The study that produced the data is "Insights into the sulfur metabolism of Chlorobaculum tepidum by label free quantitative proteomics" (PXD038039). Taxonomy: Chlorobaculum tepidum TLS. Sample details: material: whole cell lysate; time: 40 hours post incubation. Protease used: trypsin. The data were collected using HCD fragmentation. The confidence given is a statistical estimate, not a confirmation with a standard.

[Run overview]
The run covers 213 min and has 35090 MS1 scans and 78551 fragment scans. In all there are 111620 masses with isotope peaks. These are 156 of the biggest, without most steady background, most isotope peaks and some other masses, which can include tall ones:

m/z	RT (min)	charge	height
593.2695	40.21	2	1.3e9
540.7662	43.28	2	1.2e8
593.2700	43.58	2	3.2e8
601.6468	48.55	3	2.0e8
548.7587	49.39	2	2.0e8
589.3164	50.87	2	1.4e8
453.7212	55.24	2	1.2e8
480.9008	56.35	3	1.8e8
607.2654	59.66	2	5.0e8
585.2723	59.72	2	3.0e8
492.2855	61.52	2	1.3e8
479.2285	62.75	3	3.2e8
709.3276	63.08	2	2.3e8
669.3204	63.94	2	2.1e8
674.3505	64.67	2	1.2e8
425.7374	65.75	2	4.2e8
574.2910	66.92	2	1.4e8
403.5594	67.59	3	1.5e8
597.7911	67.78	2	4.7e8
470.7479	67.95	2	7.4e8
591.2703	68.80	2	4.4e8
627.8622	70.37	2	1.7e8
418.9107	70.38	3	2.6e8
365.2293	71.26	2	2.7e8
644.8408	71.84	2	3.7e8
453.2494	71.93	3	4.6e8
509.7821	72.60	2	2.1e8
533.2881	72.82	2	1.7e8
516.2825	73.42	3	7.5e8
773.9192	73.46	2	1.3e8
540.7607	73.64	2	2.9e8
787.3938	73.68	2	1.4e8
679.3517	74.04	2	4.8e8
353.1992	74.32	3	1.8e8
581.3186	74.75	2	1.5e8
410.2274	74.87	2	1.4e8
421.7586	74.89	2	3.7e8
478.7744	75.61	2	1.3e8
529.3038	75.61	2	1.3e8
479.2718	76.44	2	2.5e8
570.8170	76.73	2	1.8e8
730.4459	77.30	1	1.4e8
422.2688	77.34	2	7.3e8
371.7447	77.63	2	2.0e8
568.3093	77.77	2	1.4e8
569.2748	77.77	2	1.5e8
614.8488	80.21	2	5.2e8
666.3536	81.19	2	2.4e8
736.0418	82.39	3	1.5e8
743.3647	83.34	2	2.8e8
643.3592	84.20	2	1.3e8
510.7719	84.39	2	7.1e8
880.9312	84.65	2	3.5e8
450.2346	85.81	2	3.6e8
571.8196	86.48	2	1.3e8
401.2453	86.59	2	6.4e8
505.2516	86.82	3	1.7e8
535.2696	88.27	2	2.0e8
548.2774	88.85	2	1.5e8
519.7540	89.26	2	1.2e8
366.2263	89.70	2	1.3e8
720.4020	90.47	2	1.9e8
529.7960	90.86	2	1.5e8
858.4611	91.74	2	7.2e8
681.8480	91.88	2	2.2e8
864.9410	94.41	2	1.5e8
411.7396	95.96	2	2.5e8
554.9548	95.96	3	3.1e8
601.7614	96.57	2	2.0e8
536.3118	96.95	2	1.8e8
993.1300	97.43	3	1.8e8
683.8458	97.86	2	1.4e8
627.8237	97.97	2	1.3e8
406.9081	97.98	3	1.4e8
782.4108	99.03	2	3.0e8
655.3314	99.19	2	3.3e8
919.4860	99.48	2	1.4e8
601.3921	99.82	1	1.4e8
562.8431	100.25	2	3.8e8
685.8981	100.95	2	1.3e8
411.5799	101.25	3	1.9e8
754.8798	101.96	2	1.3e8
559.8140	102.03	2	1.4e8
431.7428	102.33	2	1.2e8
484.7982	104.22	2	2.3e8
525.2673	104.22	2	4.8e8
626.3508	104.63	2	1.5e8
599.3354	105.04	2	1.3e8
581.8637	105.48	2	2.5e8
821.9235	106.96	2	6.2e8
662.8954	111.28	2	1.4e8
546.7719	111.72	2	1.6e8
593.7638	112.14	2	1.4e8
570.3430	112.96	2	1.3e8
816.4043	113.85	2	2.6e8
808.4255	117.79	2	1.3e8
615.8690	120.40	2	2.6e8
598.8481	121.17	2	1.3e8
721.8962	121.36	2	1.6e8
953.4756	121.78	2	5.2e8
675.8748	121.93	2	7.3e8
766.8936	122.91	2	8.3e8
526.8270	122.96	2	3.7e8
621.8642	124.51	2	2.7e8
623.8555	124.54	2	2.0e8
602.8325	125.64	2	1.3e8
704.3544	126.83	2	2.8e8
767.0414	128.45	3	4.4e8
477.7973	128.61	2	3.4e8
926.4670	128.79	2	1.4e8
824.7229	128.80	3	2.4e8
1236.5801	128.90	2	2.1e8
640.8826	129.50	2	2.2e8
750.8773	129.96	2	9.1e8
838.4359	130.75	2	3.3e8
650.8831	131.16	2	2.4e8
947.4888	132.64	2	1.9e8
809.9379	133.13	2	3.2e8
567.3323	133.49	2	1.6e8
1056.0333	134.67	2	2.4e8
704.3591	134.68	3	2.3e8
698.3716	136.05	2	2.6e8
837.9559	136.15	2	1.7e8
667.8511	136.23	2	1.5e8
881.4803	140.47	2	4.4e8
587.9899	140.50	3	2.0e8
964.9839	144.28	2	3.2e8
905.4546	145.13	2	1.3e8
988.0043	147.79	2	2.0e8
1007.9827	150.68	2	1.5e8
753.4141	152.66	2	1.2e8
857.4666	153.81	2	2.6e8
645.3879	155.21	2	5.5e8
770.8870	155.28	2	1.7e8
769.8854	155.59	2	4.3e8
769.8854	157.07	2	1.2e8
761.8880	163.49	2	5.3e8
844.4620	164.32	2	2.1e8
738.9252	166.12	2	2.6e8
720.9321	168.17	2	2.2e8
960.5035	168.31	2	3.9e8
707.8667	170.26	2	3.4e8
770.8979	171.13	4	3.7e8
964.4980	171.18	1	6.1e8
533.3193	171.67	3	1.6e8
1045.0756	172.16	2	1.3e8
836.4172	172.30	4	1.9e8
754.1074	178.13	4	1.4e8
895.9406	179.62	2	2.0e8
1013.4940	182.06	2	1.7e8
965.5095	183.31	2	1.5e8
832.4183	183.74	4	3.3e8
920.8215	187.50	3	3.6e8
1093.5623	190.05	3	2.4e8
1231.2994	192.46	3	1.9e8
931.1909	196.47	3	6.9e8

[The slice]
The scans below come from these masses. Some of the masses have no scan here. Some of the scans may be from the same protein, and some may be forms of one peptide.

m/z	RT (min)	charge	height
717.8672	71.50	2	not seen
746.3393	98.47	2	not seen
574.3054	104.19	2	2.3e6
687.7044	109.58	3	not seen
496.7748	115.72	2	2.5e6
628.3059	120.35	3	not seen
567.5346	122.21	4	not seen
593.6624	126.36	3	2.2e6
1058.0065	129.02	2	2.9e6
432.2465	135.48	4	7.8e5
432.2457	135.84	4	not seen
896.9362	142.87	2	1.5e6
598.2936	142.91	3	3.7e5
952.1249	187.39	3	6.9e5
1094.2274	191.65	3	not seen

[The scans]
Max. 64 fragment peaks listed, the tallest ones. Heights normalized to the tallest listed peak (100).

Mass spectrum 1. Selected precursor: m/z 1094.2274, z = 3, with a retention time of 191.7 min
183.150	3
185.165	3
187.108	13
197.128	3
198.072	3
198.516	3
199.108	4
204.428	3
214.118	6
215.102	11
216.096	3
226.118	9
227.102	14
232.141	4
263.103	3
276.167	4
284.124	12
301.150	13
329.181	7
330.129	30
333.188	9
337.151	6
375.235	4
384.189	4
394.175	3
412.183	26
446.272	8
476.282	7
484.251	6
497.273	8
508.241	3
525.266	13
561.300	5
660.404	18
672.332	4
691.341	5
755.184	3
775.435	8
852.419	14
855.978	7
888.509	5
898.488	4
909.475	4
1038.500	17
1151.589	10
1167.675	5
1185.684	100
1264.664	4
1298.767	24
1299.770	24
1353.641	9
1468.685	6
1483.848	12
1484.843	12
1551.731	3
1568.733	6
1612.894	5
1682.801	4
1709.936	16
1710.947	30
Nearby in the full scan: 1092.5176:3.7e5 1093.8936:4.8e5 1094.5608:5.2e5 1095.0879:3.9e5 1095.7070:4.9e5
Candidate sequences: unknown
Seems to contain ions of: VNVGNVTLEPQFLSVLTNSDIWYQDITGR/3 at m/z 1093.56, with b_2 214.118, y_2 232.141, y_3 333.188, y_4 446.272, b_5 484.251, y_5 561.300, y_7 852.419, y_8 1038.500, y_9 1151.589, y_11 1353.641, y_13 1568.733, b_16 1710.947

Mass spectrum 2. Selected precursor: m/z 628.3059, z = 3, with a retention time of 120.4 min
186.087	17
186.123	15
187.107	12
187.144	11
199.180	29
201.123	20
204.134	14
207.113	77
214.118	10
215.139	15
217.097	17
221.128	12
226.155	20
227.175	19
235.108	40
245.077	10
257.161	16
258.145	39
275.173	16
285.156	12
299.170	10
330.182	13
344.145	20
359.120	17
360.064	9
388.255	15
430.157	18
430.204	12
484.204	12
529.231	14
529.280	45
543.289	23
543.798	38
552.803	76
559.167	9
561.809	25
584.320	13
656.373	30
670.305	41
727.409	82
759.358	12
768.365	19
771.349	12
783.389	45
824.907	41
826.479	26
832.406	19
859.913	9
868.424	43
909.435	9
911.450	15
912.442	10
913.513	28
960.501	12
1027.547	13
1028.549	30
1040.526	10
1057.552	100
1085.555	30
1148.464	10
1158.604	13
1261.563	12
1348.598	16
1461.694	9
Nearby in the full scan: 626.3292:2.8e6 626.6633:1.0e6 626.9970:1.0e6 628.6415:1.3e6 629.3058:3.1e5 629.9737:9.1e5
Candidate sequences:
1) FSLDDFTPKDEAEIQK: 99%
Fragment annotation:
186.087	17	?
186.123	15	?
187.107	12	?
187.144	11	?
199.180	29	?
201.123	20	?
204.134	14	?
207.113	77	a_2
214.118	10	?
215.139	15	?
217.097	17	b_2-H2O
221.128	12	?
226.155	20	?
227.175	19	?
235.108	40	b_2
245.077	10	?
257.161	16	y_2-H2O
258.145	39	y_2-NH3
275.173	16	y_2
285.156	12	?
299.170	10	?
330.182	13	b_3-H2O
344.145	20	internal-LDD
359.120	17	?
360.064	9	?
388.255	15	y_3
430.157	18	?
430.204	12	?
484.204	12	?
529.231	14	?
529.280	45	y_9^2+
543.289	23	?
543.798	38	?
552.803	76	?
559.167	9	?
561.809	25	?
584.320	13	?
656.373	30	?
670.305	41	internal-PKDEAE
727.409	82	?
759.358	12	y_13-H2O^2+
768.365	19	y_13^2+
771.349	12	?
783.389	45	?
824.907	41	y_14^2+
826.479	26	?
832.406	19	y_7
859.913	9	?
868.424	43	y_15^2+
909.435	9	?
911.450	15	?
912.442	10	?
913.513	28	?
960.501	12	y_8
1027.547	13	?
1028.549	30	?
1040.526	10	y_9-NH3
1057.552	100	y_9
1085.555	30	?
1148.464	10	?
1158.604	13	y_10
1261.563	12	?
1348.598	16	b_12-H2O
1461.694	9	?

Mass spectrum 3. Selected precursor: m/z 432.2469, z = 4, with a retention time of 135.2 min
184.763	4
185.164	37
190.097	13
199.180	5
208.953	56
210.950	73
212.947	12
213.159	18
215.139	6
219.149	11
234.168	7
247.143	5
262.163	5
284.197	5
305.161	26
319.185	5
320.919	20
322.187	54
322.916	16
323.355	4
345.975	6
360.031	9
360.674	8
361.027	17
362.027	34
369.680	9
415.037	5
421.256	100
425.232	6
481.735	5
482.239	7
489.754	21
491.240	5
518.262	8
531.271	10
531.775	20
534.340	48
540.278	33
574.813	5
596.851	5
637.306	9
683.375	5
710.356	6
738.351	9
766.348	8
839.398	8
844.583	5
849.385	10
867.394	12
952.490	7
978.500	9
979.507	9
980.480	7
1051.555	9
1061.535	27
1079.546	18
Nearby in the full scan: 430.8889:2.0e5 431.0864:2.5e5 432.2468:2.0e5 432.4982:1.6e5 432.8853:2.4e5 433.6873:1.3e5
Candidate sequences:
1) VLEHVRDETIIVFR: 99%
Fragment annotation:
184.763	4	?
185.164	37	a_2
190.097	13	?
199.180	5	?
208.953	56	?
210.950	73	?
212.947	12	?
213.159	18	b_2
215.139	6	internal-TI
219.149	11	internal-VF-CO
234.168	7	?
247.143	5	internal-VF
262.163	5	?
284.197	5	?
305.161	26	y_2-NH3
319.185	5	?
320.919	20	?
322.187	54	y_2
322.916	16	?
323.355	4	?
345.975	6	?
360.031	9	?
360.674	8	?
361.027	17	?
362.027	34	?
369.680	9	?
415.037	5	?
421.256	100	y_3
425.232	6	b_7^2+
481.735	5	?
482.239	7	?
489.754	21	b_8^2+
491.240	5	?
518.262	8	?
531.271	10	b_9-H2O^2+
531.775	20	?
534.340	48	y_4
540.278	33	b_9^2+
574.813	5	?
596.851	5	?
637.306	9	?
683.375	5	?
710.356	6	?
738.351	9	?
766.348	8	?
839.398	8	?
844.583	5	?
849.385	10	?
867.394	12	?
952.490	7	?
978.500	9	b_8
979.507	9	b_8 iso1
980.480	7	?
1051.555	9	a_9
1061.535	27	b_9-H2O
1079.546	18	b_9

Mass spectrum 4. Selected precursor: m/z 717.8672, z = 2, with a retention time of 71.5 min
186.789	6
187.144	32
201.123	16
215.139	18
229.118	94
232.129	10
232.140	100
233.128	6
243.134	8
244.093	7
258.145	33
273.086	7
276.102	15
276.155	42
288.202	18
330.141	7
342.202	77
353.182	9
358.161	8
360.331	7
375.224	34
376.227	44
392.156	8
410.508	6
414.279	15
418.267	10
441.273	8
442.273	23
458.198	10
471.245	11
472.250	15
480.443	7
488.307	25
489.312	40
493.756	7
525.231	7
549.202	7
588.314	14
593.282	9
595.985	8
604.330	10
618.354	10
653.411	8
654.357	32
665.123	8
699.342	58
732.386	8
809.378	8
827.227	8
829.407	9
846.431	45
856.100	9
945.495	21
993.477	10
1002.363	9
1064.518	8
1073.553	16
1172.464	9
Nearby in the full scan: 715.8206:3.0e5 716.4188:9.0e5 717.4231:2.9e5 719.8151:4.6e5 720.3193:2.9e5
Candidate sequences:
1) TLM[Oxidation]QVNQADSALK: 99%
Fragment annotation:
186.789	6	?
187.144	32	a_2
201.123	16	?
215.139	18	b_2
229.118	94	?
232.129	10	?
232.140	100	?
233.128	6	?
243.134	8	?
244.093	7	?
258.145	33	?
273.086	7	?
276.102	15	?
276.155	42	?
288.202	18	?
330.141	7	?
342.202	77	?
353.182	9	?
358.161	8	?
360.331	7	?
375.224	34	?
376.227	44	?
392.156	8	?
410.508	6	?
414.279	15	?
418.267	10	y_4
441.273	8	?
442.273	23	?
458.198	10	?
471.245	11	?
472.250	15	?
480.443	7	?
488.307	25	?
489.312	40	?
493.756	7	?
525.231	7	?
549.202	7	?
588.314	14	?
593.282	9	?
595.985	8	?
604.330	10	y_6
618.354	10	?
653.411	8	?
654.357	32	?
665.123	8	?
699.342	58	?
732.386	8	y_7
809.378	8	?
827.227	8	?
829.407	9	y_8-NH3
846.431	45	y_8
856.100	9	?
945.495	21	y_9
993.477	10	?
1002.363	9	?
1064.518	8	?
1073.553	16	y_10
1172.464	9	?

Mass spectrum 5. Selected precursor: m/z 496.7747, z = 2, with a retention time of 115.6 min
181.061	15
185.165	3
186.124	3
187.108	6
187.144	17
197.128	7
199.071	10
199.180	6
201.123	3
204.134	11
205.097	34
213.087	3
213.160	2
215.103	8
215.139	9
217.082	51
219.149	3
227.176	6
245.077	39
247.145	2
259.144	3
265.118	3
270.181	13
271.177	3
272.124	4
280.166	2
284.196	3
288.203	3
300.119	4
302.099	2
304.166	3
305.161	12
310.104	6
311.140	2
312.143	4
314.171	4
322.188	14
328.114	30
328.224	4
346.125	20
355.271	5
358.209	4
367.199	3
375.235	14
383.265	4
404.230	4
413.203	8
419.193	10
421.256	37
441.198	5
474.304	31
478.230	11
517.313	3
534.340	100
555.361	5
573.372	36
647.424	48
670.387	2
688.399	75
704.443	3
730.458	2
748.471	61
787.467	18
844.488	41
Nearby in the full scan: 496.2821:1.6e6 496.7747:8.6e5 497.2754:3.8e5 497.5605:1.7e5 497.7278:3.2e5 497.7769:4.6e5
Against scan 3, this peptide measures about 733.42 Da lighter. Recurring here: scan 3's y_2, y_3 and y_4. Moved by the same mass: scan 3's b_8 to 245.077 (b_2 here), b_9 to 346.125 (b_3 here).
Candidate sequences:
1) DETIIVFR: 99%
Fragment annotation:
181.061	15	?
185.165	3	internal-IV-CO
186.124	3	?
187.108	6	?
187.144	17	internal-TI-CO
197.128	7	internal-TI-H2O
199.071	10	?
199.180	6	internal-II-CO
201.123	3	?
204.134	11	?
205.097	34	?
213.087	3	?
213.160	2	internal-IV
215.103	8	?
215.139	9	internal-TI
217.082	51	a_2
219.149	3	internal-VF-CO
227.176	6	internal-II
245.077	39	b_2
247.145	2	internal-VF
259.144	3	?
265.118	3	?
270.181	13	?
271.177	3	?
272.124	4	?
280.166	2	?
284.196	3	?
288.203	3	?
300.119	4	?
302.099	2	?
304.166	3	?
305.161	12	y_2-NH3
310.104	6	?
311.140	2	?
312.143	4	?
314.171	4	?
322.188	14	y_2
328.114	30	b_3-H2O
328.224	4	internal-TII
346.125	20	b_3
355.271	5	?
358.209	4	?
367.199	3	?
375.235	14	?
383.265	4	?
404.230	4	y_3-NH3
413.203	8	?
419.193	10	?
421.256	37	y_3
441.198	5	b_4-H2O
474.304	31	?
478.230	11	?
517.313	3	y_4-NH3
534.340	100	y_4
555.361	5	?
573.372	36	?
647.424	48	y_5
670.387	2	?
688.399	75	?
704.443	3	?
730.458	2	y_6-H2O
748.471	61	y_6
787.467	18	?
844.488	41	?
Apparently also in the isolation window: FGVDVVSIR/2 at m/z 496.28, with b_2 205.097, y_2 288.203, b_3 304.166, y_3 375.235, b_4 419.193, y_4 474.304, y_5 573.372, y_6 688.399, y_7 787.467, y_8 844.488

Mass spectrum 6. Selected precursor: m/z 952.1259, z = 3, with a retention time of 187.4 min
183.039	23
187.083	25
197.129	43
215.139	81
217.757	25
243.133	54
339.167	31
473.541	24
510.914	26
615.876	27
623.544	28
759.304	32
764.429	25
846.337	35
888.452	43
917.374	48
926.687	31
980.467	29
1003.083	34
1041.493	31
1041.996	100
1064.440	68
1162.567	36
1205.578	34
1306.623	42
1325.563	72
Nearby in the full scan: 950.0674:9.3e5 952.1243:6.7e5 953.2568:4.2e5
Candidate sequences: none found

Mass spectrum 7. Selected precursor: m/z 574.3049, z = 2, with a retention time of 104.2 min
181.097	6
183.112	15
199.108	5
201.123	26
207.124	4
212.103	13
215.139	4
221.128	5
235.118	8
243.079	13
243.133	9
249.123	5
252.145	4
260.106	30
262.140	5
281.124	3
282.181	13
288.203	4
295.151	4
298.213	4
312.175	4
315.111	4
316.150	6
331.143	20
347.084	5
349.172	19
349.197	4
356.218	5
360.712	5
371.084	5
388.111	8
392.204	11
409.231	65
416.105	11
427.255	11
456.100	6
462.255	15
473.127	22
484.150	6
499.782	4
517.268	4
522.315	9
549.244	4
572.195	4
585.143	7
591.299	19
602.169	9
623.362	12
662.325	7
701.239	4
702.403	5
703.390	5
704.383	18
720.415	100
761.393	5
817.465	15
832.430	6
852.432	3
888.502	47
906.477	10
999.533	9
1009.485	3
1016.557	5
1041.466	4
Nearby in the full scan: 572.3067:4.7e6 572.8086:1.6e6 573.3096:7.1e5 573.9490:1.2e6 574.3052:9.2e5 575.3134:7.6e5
Candidate sequences:
1) MQALIEISDK: 99%
Fragment annotation:
181.097	6	?
183.112	15	?
199.108	5	?
201.123	26	?
207.124	4	?
212.103	13	?
215.139	4	?
221.128	5	?
235.118	8	?
243.079	13	b_2-NH3
243.133	9	?
249.123	5	?
252.145	4	?
260.106	30	b_2
262.140	5	y_2
281.124	3	?
282.181	13	?
288.203	4	?
295.151	4	?
298.213	4	internal-ALI
312.175	4	?
315.111	4	?
316.150	6	internal-ISD
331.143	20	b_3
347.084	5	?
349.172	19	y_3
349.197	4	?
356.218	5	internal-LIE
360.712	5	?
371.084	5	?
388.111	8	?
392.204	11	?
409.231	65	?
416.105	11	?
427.255	11	internal-ALIE
456.100	6	?
462.255	15	y_4
473.127	22	?
484.150	6	?
499.782	4	y_9-H2O^2+
517.268	4	?
522.315	9	?
549.244	4	?
572.195	4	?
585.143	7	?
591.299	19	y_5
602.169	9	?
623.362	12	?
662.325	7	?
701.239	4	?
702.403	5	?
703.390	5	?
704.383	18	y_6
720.415	100	?
761.393	5	?
817.465	15	y_7
832.430	6	?
852.432	3	?
888.502	47	y_8
906.477	10	?
999.533	9	y_9-NH3
1009.485	3	?
1016.557	5	y_9
1041.466	4	?

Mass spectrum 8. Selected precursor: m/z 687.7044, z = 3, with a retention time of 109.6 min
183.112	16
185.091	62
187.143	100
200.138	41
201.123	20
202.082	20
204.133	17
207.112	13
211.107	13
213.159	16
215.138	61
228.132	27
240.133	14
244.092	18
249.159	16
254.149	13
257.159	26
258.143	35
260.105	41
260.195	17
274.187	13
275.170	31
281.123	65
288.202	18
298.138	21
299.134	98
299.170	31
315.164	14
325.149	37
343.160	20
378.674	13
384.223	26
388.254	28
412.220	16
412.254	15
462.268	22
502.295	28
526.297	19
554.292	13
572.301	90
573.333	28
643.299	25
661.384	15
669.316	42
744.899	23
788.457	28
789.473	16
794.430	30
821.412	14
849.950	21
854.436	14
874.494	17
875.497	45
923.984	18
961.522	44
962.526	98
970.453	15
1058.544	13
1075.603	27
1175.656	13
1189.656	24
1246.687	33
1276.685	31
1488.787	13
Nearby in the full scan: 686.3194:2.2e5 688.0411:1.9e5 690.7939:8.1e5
Candidate sequences:
1) TLMQVNQADSALKAGTATIK: 90%
Fragment annotation:
183.112	16	?
185.091	62	?
187.143	100	a_2
200.138	41	?
201.123	20	?
202.082	20	?
204.133	17	?
207.112	13	?
211.107	13	?
213.159	16	?
215.138	61	b_2
228.132	27	?
240.133	14	?
244.092	18	?
249.159	16	?
254.149	13	?
257.159	26	internal-KAG
258.143	35	?
260.105	41	?
260.195	17	y_2
274.187	13	?
275.170	31	?
281.123	65	?
288.202	18	?
298.138	21	?
299.134	98	?
299.170	31	?
315.164	14	?
325.149	37	?
343.160	20	?
378.674	13	?
384.223	26	?
388.254	28	?
412.220	16	?
412.254	15	?
462.268	22	?
502.295	28	?
526.297	19	?
554.292	13	?
572.301	90	?
573.333	28	?
643.299	25	?
661.384	15	y_7
669.316	42	?
744.899	23	y_15^2+
788.457	28	?
789.473	16	y_8
794.430	30	y_16^2+
821.412	14	?
849.950	21	y_17-NH3^2+
854.436	14	?
874.494	17	?
875.497	45	?
923.984	18	y_18^2+
961.522	44	?
962.526	98	?
970.453	15	?
1058.544	13	?
1075.603	27	?
1175.656	13	y_12
1189.656	24	?
1246.687	33	y_13
1276.685	31	?
1488.787	13	y_15

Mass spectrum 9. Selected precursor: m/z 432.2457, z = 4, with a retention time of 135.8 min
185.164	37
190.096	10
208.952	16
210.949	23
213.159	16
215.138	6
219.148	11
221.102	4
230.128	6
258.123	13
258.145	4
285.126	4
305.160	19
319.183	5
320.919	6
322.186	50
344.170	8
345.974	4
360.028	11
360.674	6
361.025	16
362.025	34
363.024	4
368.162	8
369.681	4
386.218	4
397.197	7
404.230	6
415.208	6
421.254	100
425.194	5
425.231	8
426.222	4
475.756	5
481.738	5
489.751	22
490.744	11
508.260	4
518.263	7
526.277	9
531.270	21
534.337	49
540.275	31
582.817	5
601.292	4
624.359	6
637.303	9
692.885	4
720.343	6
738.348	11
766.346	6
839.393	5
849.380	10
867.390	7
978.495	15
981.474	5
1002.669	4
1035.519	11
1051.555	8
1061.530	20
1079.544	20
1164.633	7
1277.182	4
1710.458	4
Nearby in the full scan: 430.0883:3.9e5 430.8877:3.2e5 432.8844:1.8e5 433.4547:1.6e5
Same precursor as scan 3. Recurring here: that scan's b_7^2+, b_8, b_8^2+, b_9, b_9^2+, y_2, y_3 and y_4.
Candidate sequences:
1) VLEHVRDETIIVFR: 99%
Fragment annotation:
185.164	37	a_2
190.096	10	?
208.952	16	?
210.949	23	?
213.159	16	b_2
215.138	6	internal-TI
219.148	11	?
221.102	4	?
230.128	6	?
258.123	13	?
258.145	4	?
285.126	4	?
305.160	19	y_2-NH3
319.183	5	?
320.919	6	?
322.186	50	y_2
344.170	8	?
345.974	4	?
360.028	11	?
360.674	6	?
361.025	16	?
362.025	34	?
363.024	4	?
368.162	8	?
369.681	4	?
386.218	4	?
397.197	7	?
404.230	6	y_3-NH3
415.208	6	?
421.254	100	y_3
425.194	5	?
425.231	8	b_7^2+
426.222	4	?
475.756	5	?
481.738	5	?
489.751	22	b_8^2+
490.744	11	?
508.260	4	internal-HVRD
518.263	7	?
526.277	9	?
531.270	21	b_9-H2O^2+
534.337	49	y_4
540.275	31	b_9^2+
582.817	5	?
601.292	4	?
624.359	6	y_10^2+
637.303	9	?
692.885	4	y_11^2+
720.343	6	?
738.348	11	?
766.346	6	?
839.393	5	?
849.380	10	?
867.390	7	?
978.495	15	b_8
981.474	5	?
1002.669	4	?
1035.519	11	?
1051.555	8	a_9
1061.530	20	b_9-H2O
1079.544	20	b_9
1164.633	7	?
1277.182	4	?
1710.458	4	?

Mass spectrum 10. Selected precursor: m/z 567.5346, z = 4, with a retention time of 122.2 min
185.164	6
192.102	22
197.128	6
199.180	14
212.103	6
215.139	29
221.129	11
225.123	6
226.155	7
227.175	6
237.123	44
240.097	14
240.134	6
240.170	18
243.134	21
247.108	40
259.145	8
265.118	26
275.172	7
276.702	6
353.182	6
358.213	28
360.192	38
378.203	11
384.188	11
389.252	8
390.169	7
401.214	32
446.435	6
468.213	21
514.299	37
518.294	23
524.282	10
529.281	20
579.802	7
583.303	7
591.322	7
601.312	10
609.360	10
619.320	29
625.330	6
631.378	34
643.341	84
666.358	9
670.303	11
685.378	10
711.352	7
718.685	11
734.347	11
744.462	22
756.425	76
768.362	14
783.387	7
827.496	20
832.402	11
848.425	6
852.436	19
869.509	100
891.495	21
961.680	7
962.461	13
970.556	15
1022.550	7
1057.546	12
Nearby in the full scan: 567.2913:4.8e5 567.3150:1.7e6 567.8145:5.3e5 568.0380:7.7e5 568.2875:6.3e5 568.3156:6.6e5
Against scan 2, this peptide measures about 384.21 Da heavier. Recurring here: that scan's y_2, y_7, y_9, y_9^2+ and y_13^2+. Shifted by that mass: scan 2's b_2 to 619.320 (b_5 here).
Candidate sequences:
1) IDRFSLDDFTPKDEAEIQK: 90%
Fragment annotation:
185.164	6	?
192.102	22	?
197.128	6	?
199.180	14	?
212.103	6	?
215.139	29	?
221.129	11	?
225.123	6	?
226.155	7	?
227.175	6	?
237.123	44	?
240.097	14	?
240.134	6	?
240.170	18	?
243.134	21	?
247.108	40	?
259.145	8	?
265.118	26	?
275.172	7	y_2
276.702	6	?
353.182	6	?
358.213	28	?
360.192	38	?
378.203	11	?
384.188	11	?
389.252	8	?
390.169	7	?
401.214	32	?
446.435	6	?
468.213	21	?
514.299	37	?
518.294	23	?
524.282	10	?
529.281	20	y_9^2+
579.802	7	y_10^2+
583.303	7	?
591.322	7	a_5
601.312	10	b_5-H2O
609.360	10	?
619.320	29	b_5
625.330	6	?
631.378	34	?
643.341	84	?
666.358	9	?
670.303	11	?
685.378	10	?
711.352	7	?
718.685	11	y_18^3+
734.347	11	?
744.462	22	?
756.425	76	?
768.362	14	y_13^2+
783.387	7	?
827.496	20	?
832.402	11	y_7
848.425	6	?
852.436	19	?
869.509	100	?
891.495	21	?
961.680	7	?
962.461	13	b_8
970.556	15	?
1022.550	7	?
1057.546	12	y_9
Apparently also in the isolation window: YTLLELPER/2 at m/z 567.31, with b_2 265.118, b_3 378.203, y_3 401.214, y_4 514.299, y_5 643.341, y_6 756.425, y_7 869.509, y_8 970.556

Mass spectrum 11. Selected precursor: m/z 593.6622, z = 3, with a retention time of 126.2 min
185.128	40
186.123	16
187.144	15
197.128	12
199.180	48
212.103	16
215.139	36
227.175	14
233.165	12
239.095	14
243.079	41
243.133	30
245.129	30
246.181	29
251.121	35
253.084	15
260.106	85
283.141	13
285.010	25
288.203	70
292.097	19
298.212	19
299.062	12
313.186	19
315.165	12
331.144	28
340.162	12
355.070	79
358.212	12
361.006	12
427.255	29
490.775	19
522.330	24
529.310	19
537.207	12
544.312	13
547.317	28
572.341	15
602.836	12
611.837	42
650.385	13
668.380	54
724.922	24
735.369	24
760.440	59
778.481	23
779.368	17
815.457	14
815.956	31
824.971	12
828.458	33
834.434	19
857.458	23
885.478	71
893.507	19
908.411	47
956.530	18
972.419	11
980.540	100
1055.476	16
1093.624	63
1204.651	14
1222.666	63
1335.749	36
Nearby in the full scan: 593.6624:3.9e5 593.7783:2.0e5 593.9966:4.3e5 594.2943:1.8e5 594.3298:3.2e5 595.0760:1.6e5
Relative to scan 7, this peptide measures about 631.37 Da heavier. Shared peaks include scan 7's b_2 and b_3. Shifted by that mass: that scan's y_2 to 893.507 (y_7 here), y_3 to 980.540 (y_8 here), y_4 to 1093.624 (y_9 here), y_5 to 1222.666 (y_10 here), y_6 to 1335.749 (y_11 here).
Candidate sequences:
1) MQALIEISDKQYLVK: 99%
Fragment annotation:
185.128	40	internal-AL
186.123	16	?
187.144	15	?
197.128	12	?
199.180	48	internal-LI-CO
212.103	16	?
215.139	36	internal-IE-CO
227.175	14	internal-LI
233.165	12	?
239.095	14	?
243.079	41	b_2-NH3
243.133	30	internal-IE
245.129	30	?
246.181	29	y_2
251.121	35	?
253.084	15	?
260.106	85	b_2
283.141	13	?
285.010	25	?
288.203	70	?
292.097	19	?
298.212	19	internal-ALI
299.062	12	?
313.186	19	internal-QAL
315.165	12	?
331.144	28	b_3
340.162	12	?
355.070	79	?
358.212	12	?
361.006	12	?
427.255	29	internal-ALIE
490.775	19	y_8^2+
522.330	24	y_4
529.310	19	?
537.207	12	?
544.312	13	?
547.317	28	y_9^2+
572.341	15	?
602.836	12	y_10-H2O^2+
611.837	42	y_10^2+
650.385	13	y_5
668.380	54	y_11^2+
724.922	24	y_12^2+
735.369	24	?
760.440	59	y_13^2+
778.481	23	y_6
779.368	17	?
815.457	14	y_14-H2O^2+
815.956	31	y_14-NH3^2+
824.971	12	?
828.458	33	?
834.434	19	?
857.458	23	?
885.478	71	?
893.507	19	y_7
908.411	47	?
956.530	18	?
972.419	11	?
980.540	100	y_8
1055.476	16	?
1093.624	63	y_9
1204.651	14	y_10-H2O
1222.666	63	y_10
1335.749	36	y_11

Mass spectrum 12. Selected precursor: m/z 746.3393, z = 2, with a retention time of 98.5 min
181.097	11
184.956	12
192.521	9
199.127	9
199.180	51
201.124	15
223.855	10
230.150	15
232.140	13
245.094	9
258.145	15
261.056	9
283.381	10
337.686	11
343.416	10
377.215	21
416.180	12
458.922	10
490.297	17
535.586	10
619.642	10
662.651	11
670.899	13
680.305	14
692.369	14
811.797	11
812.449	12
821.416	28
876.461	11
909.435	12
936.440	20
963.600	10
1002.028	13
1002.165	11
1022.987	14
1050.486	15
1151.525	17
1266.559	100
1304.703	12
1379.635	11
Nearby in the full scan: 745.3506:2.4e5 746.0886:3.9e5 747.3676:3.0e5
Candidate sequences: not identified

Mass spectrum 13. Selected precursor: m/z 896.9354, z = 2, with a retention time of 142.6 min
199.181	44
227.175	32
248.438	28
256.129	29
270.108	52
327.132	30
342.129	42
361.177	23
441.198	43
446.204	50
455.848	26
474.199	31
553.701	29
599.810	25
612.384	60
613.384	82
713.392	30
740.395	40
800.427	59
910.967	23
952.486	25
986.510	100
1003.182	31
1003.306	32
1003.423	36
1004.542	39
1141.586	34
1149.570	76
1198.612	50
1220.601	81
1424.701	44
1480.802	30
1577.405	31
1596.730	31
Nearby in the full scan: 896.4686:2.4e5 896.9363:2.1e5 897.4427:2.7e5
Candidate sequences:
1) VPGDGFAYWSLGEAAPR: 90%
Fragment annotation:
199.181	44	?
227.175	32	?
248.438	28	?
256.129	29	?
270.108	52	internal-PGD
327.132	30	internal-PGDG
342.129	42	?
361.177	23	?
441.198	43	?
446.204	50	?
455.848	26	?
474.199	31	internal-PGDGF
553.701	29	?
599.810	25	?
612.384	60	?
613.384	82	?
713.392	30	y_7
740.395	40	?
800.427	59	y_8
910.967	23	?
952.486	25	?
986.510	100	y_9
1003.182	31	?
1003.306	32	?
1003.423	36	?
1004.542	39	?
1141.586	34	?
1149.570	76	y_10
1198.612	50	?
1220.601	81	y_11
1424.701	44	y_13
1480.802	30	?
1577.405	31	?
1596.730	31	y_15

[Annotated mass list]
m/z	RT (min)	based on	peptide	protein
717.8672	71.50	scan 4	TLM[Oxidation]QVNQADSALK	rplU
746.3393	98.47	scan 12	unknown	-
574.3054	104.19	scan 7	MQALIEISDK	rplU
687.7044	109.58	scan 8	TLMQVNQADSALKAGTATIK	rplU
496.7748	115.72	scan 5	DETIIVFR	rplU
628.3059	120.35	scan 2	FSLDDFTPKDEAEIQK	Biopolymer transporter ExbD (Q8KC42)
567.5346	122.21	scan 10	IDRFSLDDFTPKDEAEIQK	Biopolymer transporter ExbD (Q8KC42)
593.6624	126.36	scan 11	MQALIEISDKQYLVK	rplU
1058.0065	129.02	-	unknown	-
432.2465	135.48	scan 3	VLEHVRDETIIVFR	rplU
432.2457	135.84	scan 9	VLEHVRDETIIVFR	rplU
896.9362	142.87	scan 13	VPGDGFAYWSLGEAAPR	Biopolymer transporter ExbD (Q8KC42)
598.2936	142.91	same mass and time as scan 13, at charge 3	VPGDGFAYWSLGEAAPR	Biopolymer transporter ExbD (Q8KC42)
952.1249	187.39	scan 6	unknown	-
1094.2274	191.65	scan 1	unknown	-

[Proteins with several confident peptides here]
- Scans 2, 10 and 13: 3 peptides of Biopolymer transporter ExbD (CT1584, Q8KC42). These scans cover residues 78-94 and 153-171 of its 176 residues.
- Scans 3, 4, 5, 7, 8, 9 and 11: 6 peptides of Large ribosomal subunit protein bL21 (rplU, Q8KCB8). These scans cover residues 1-15 and 37-70 of its 95 residues.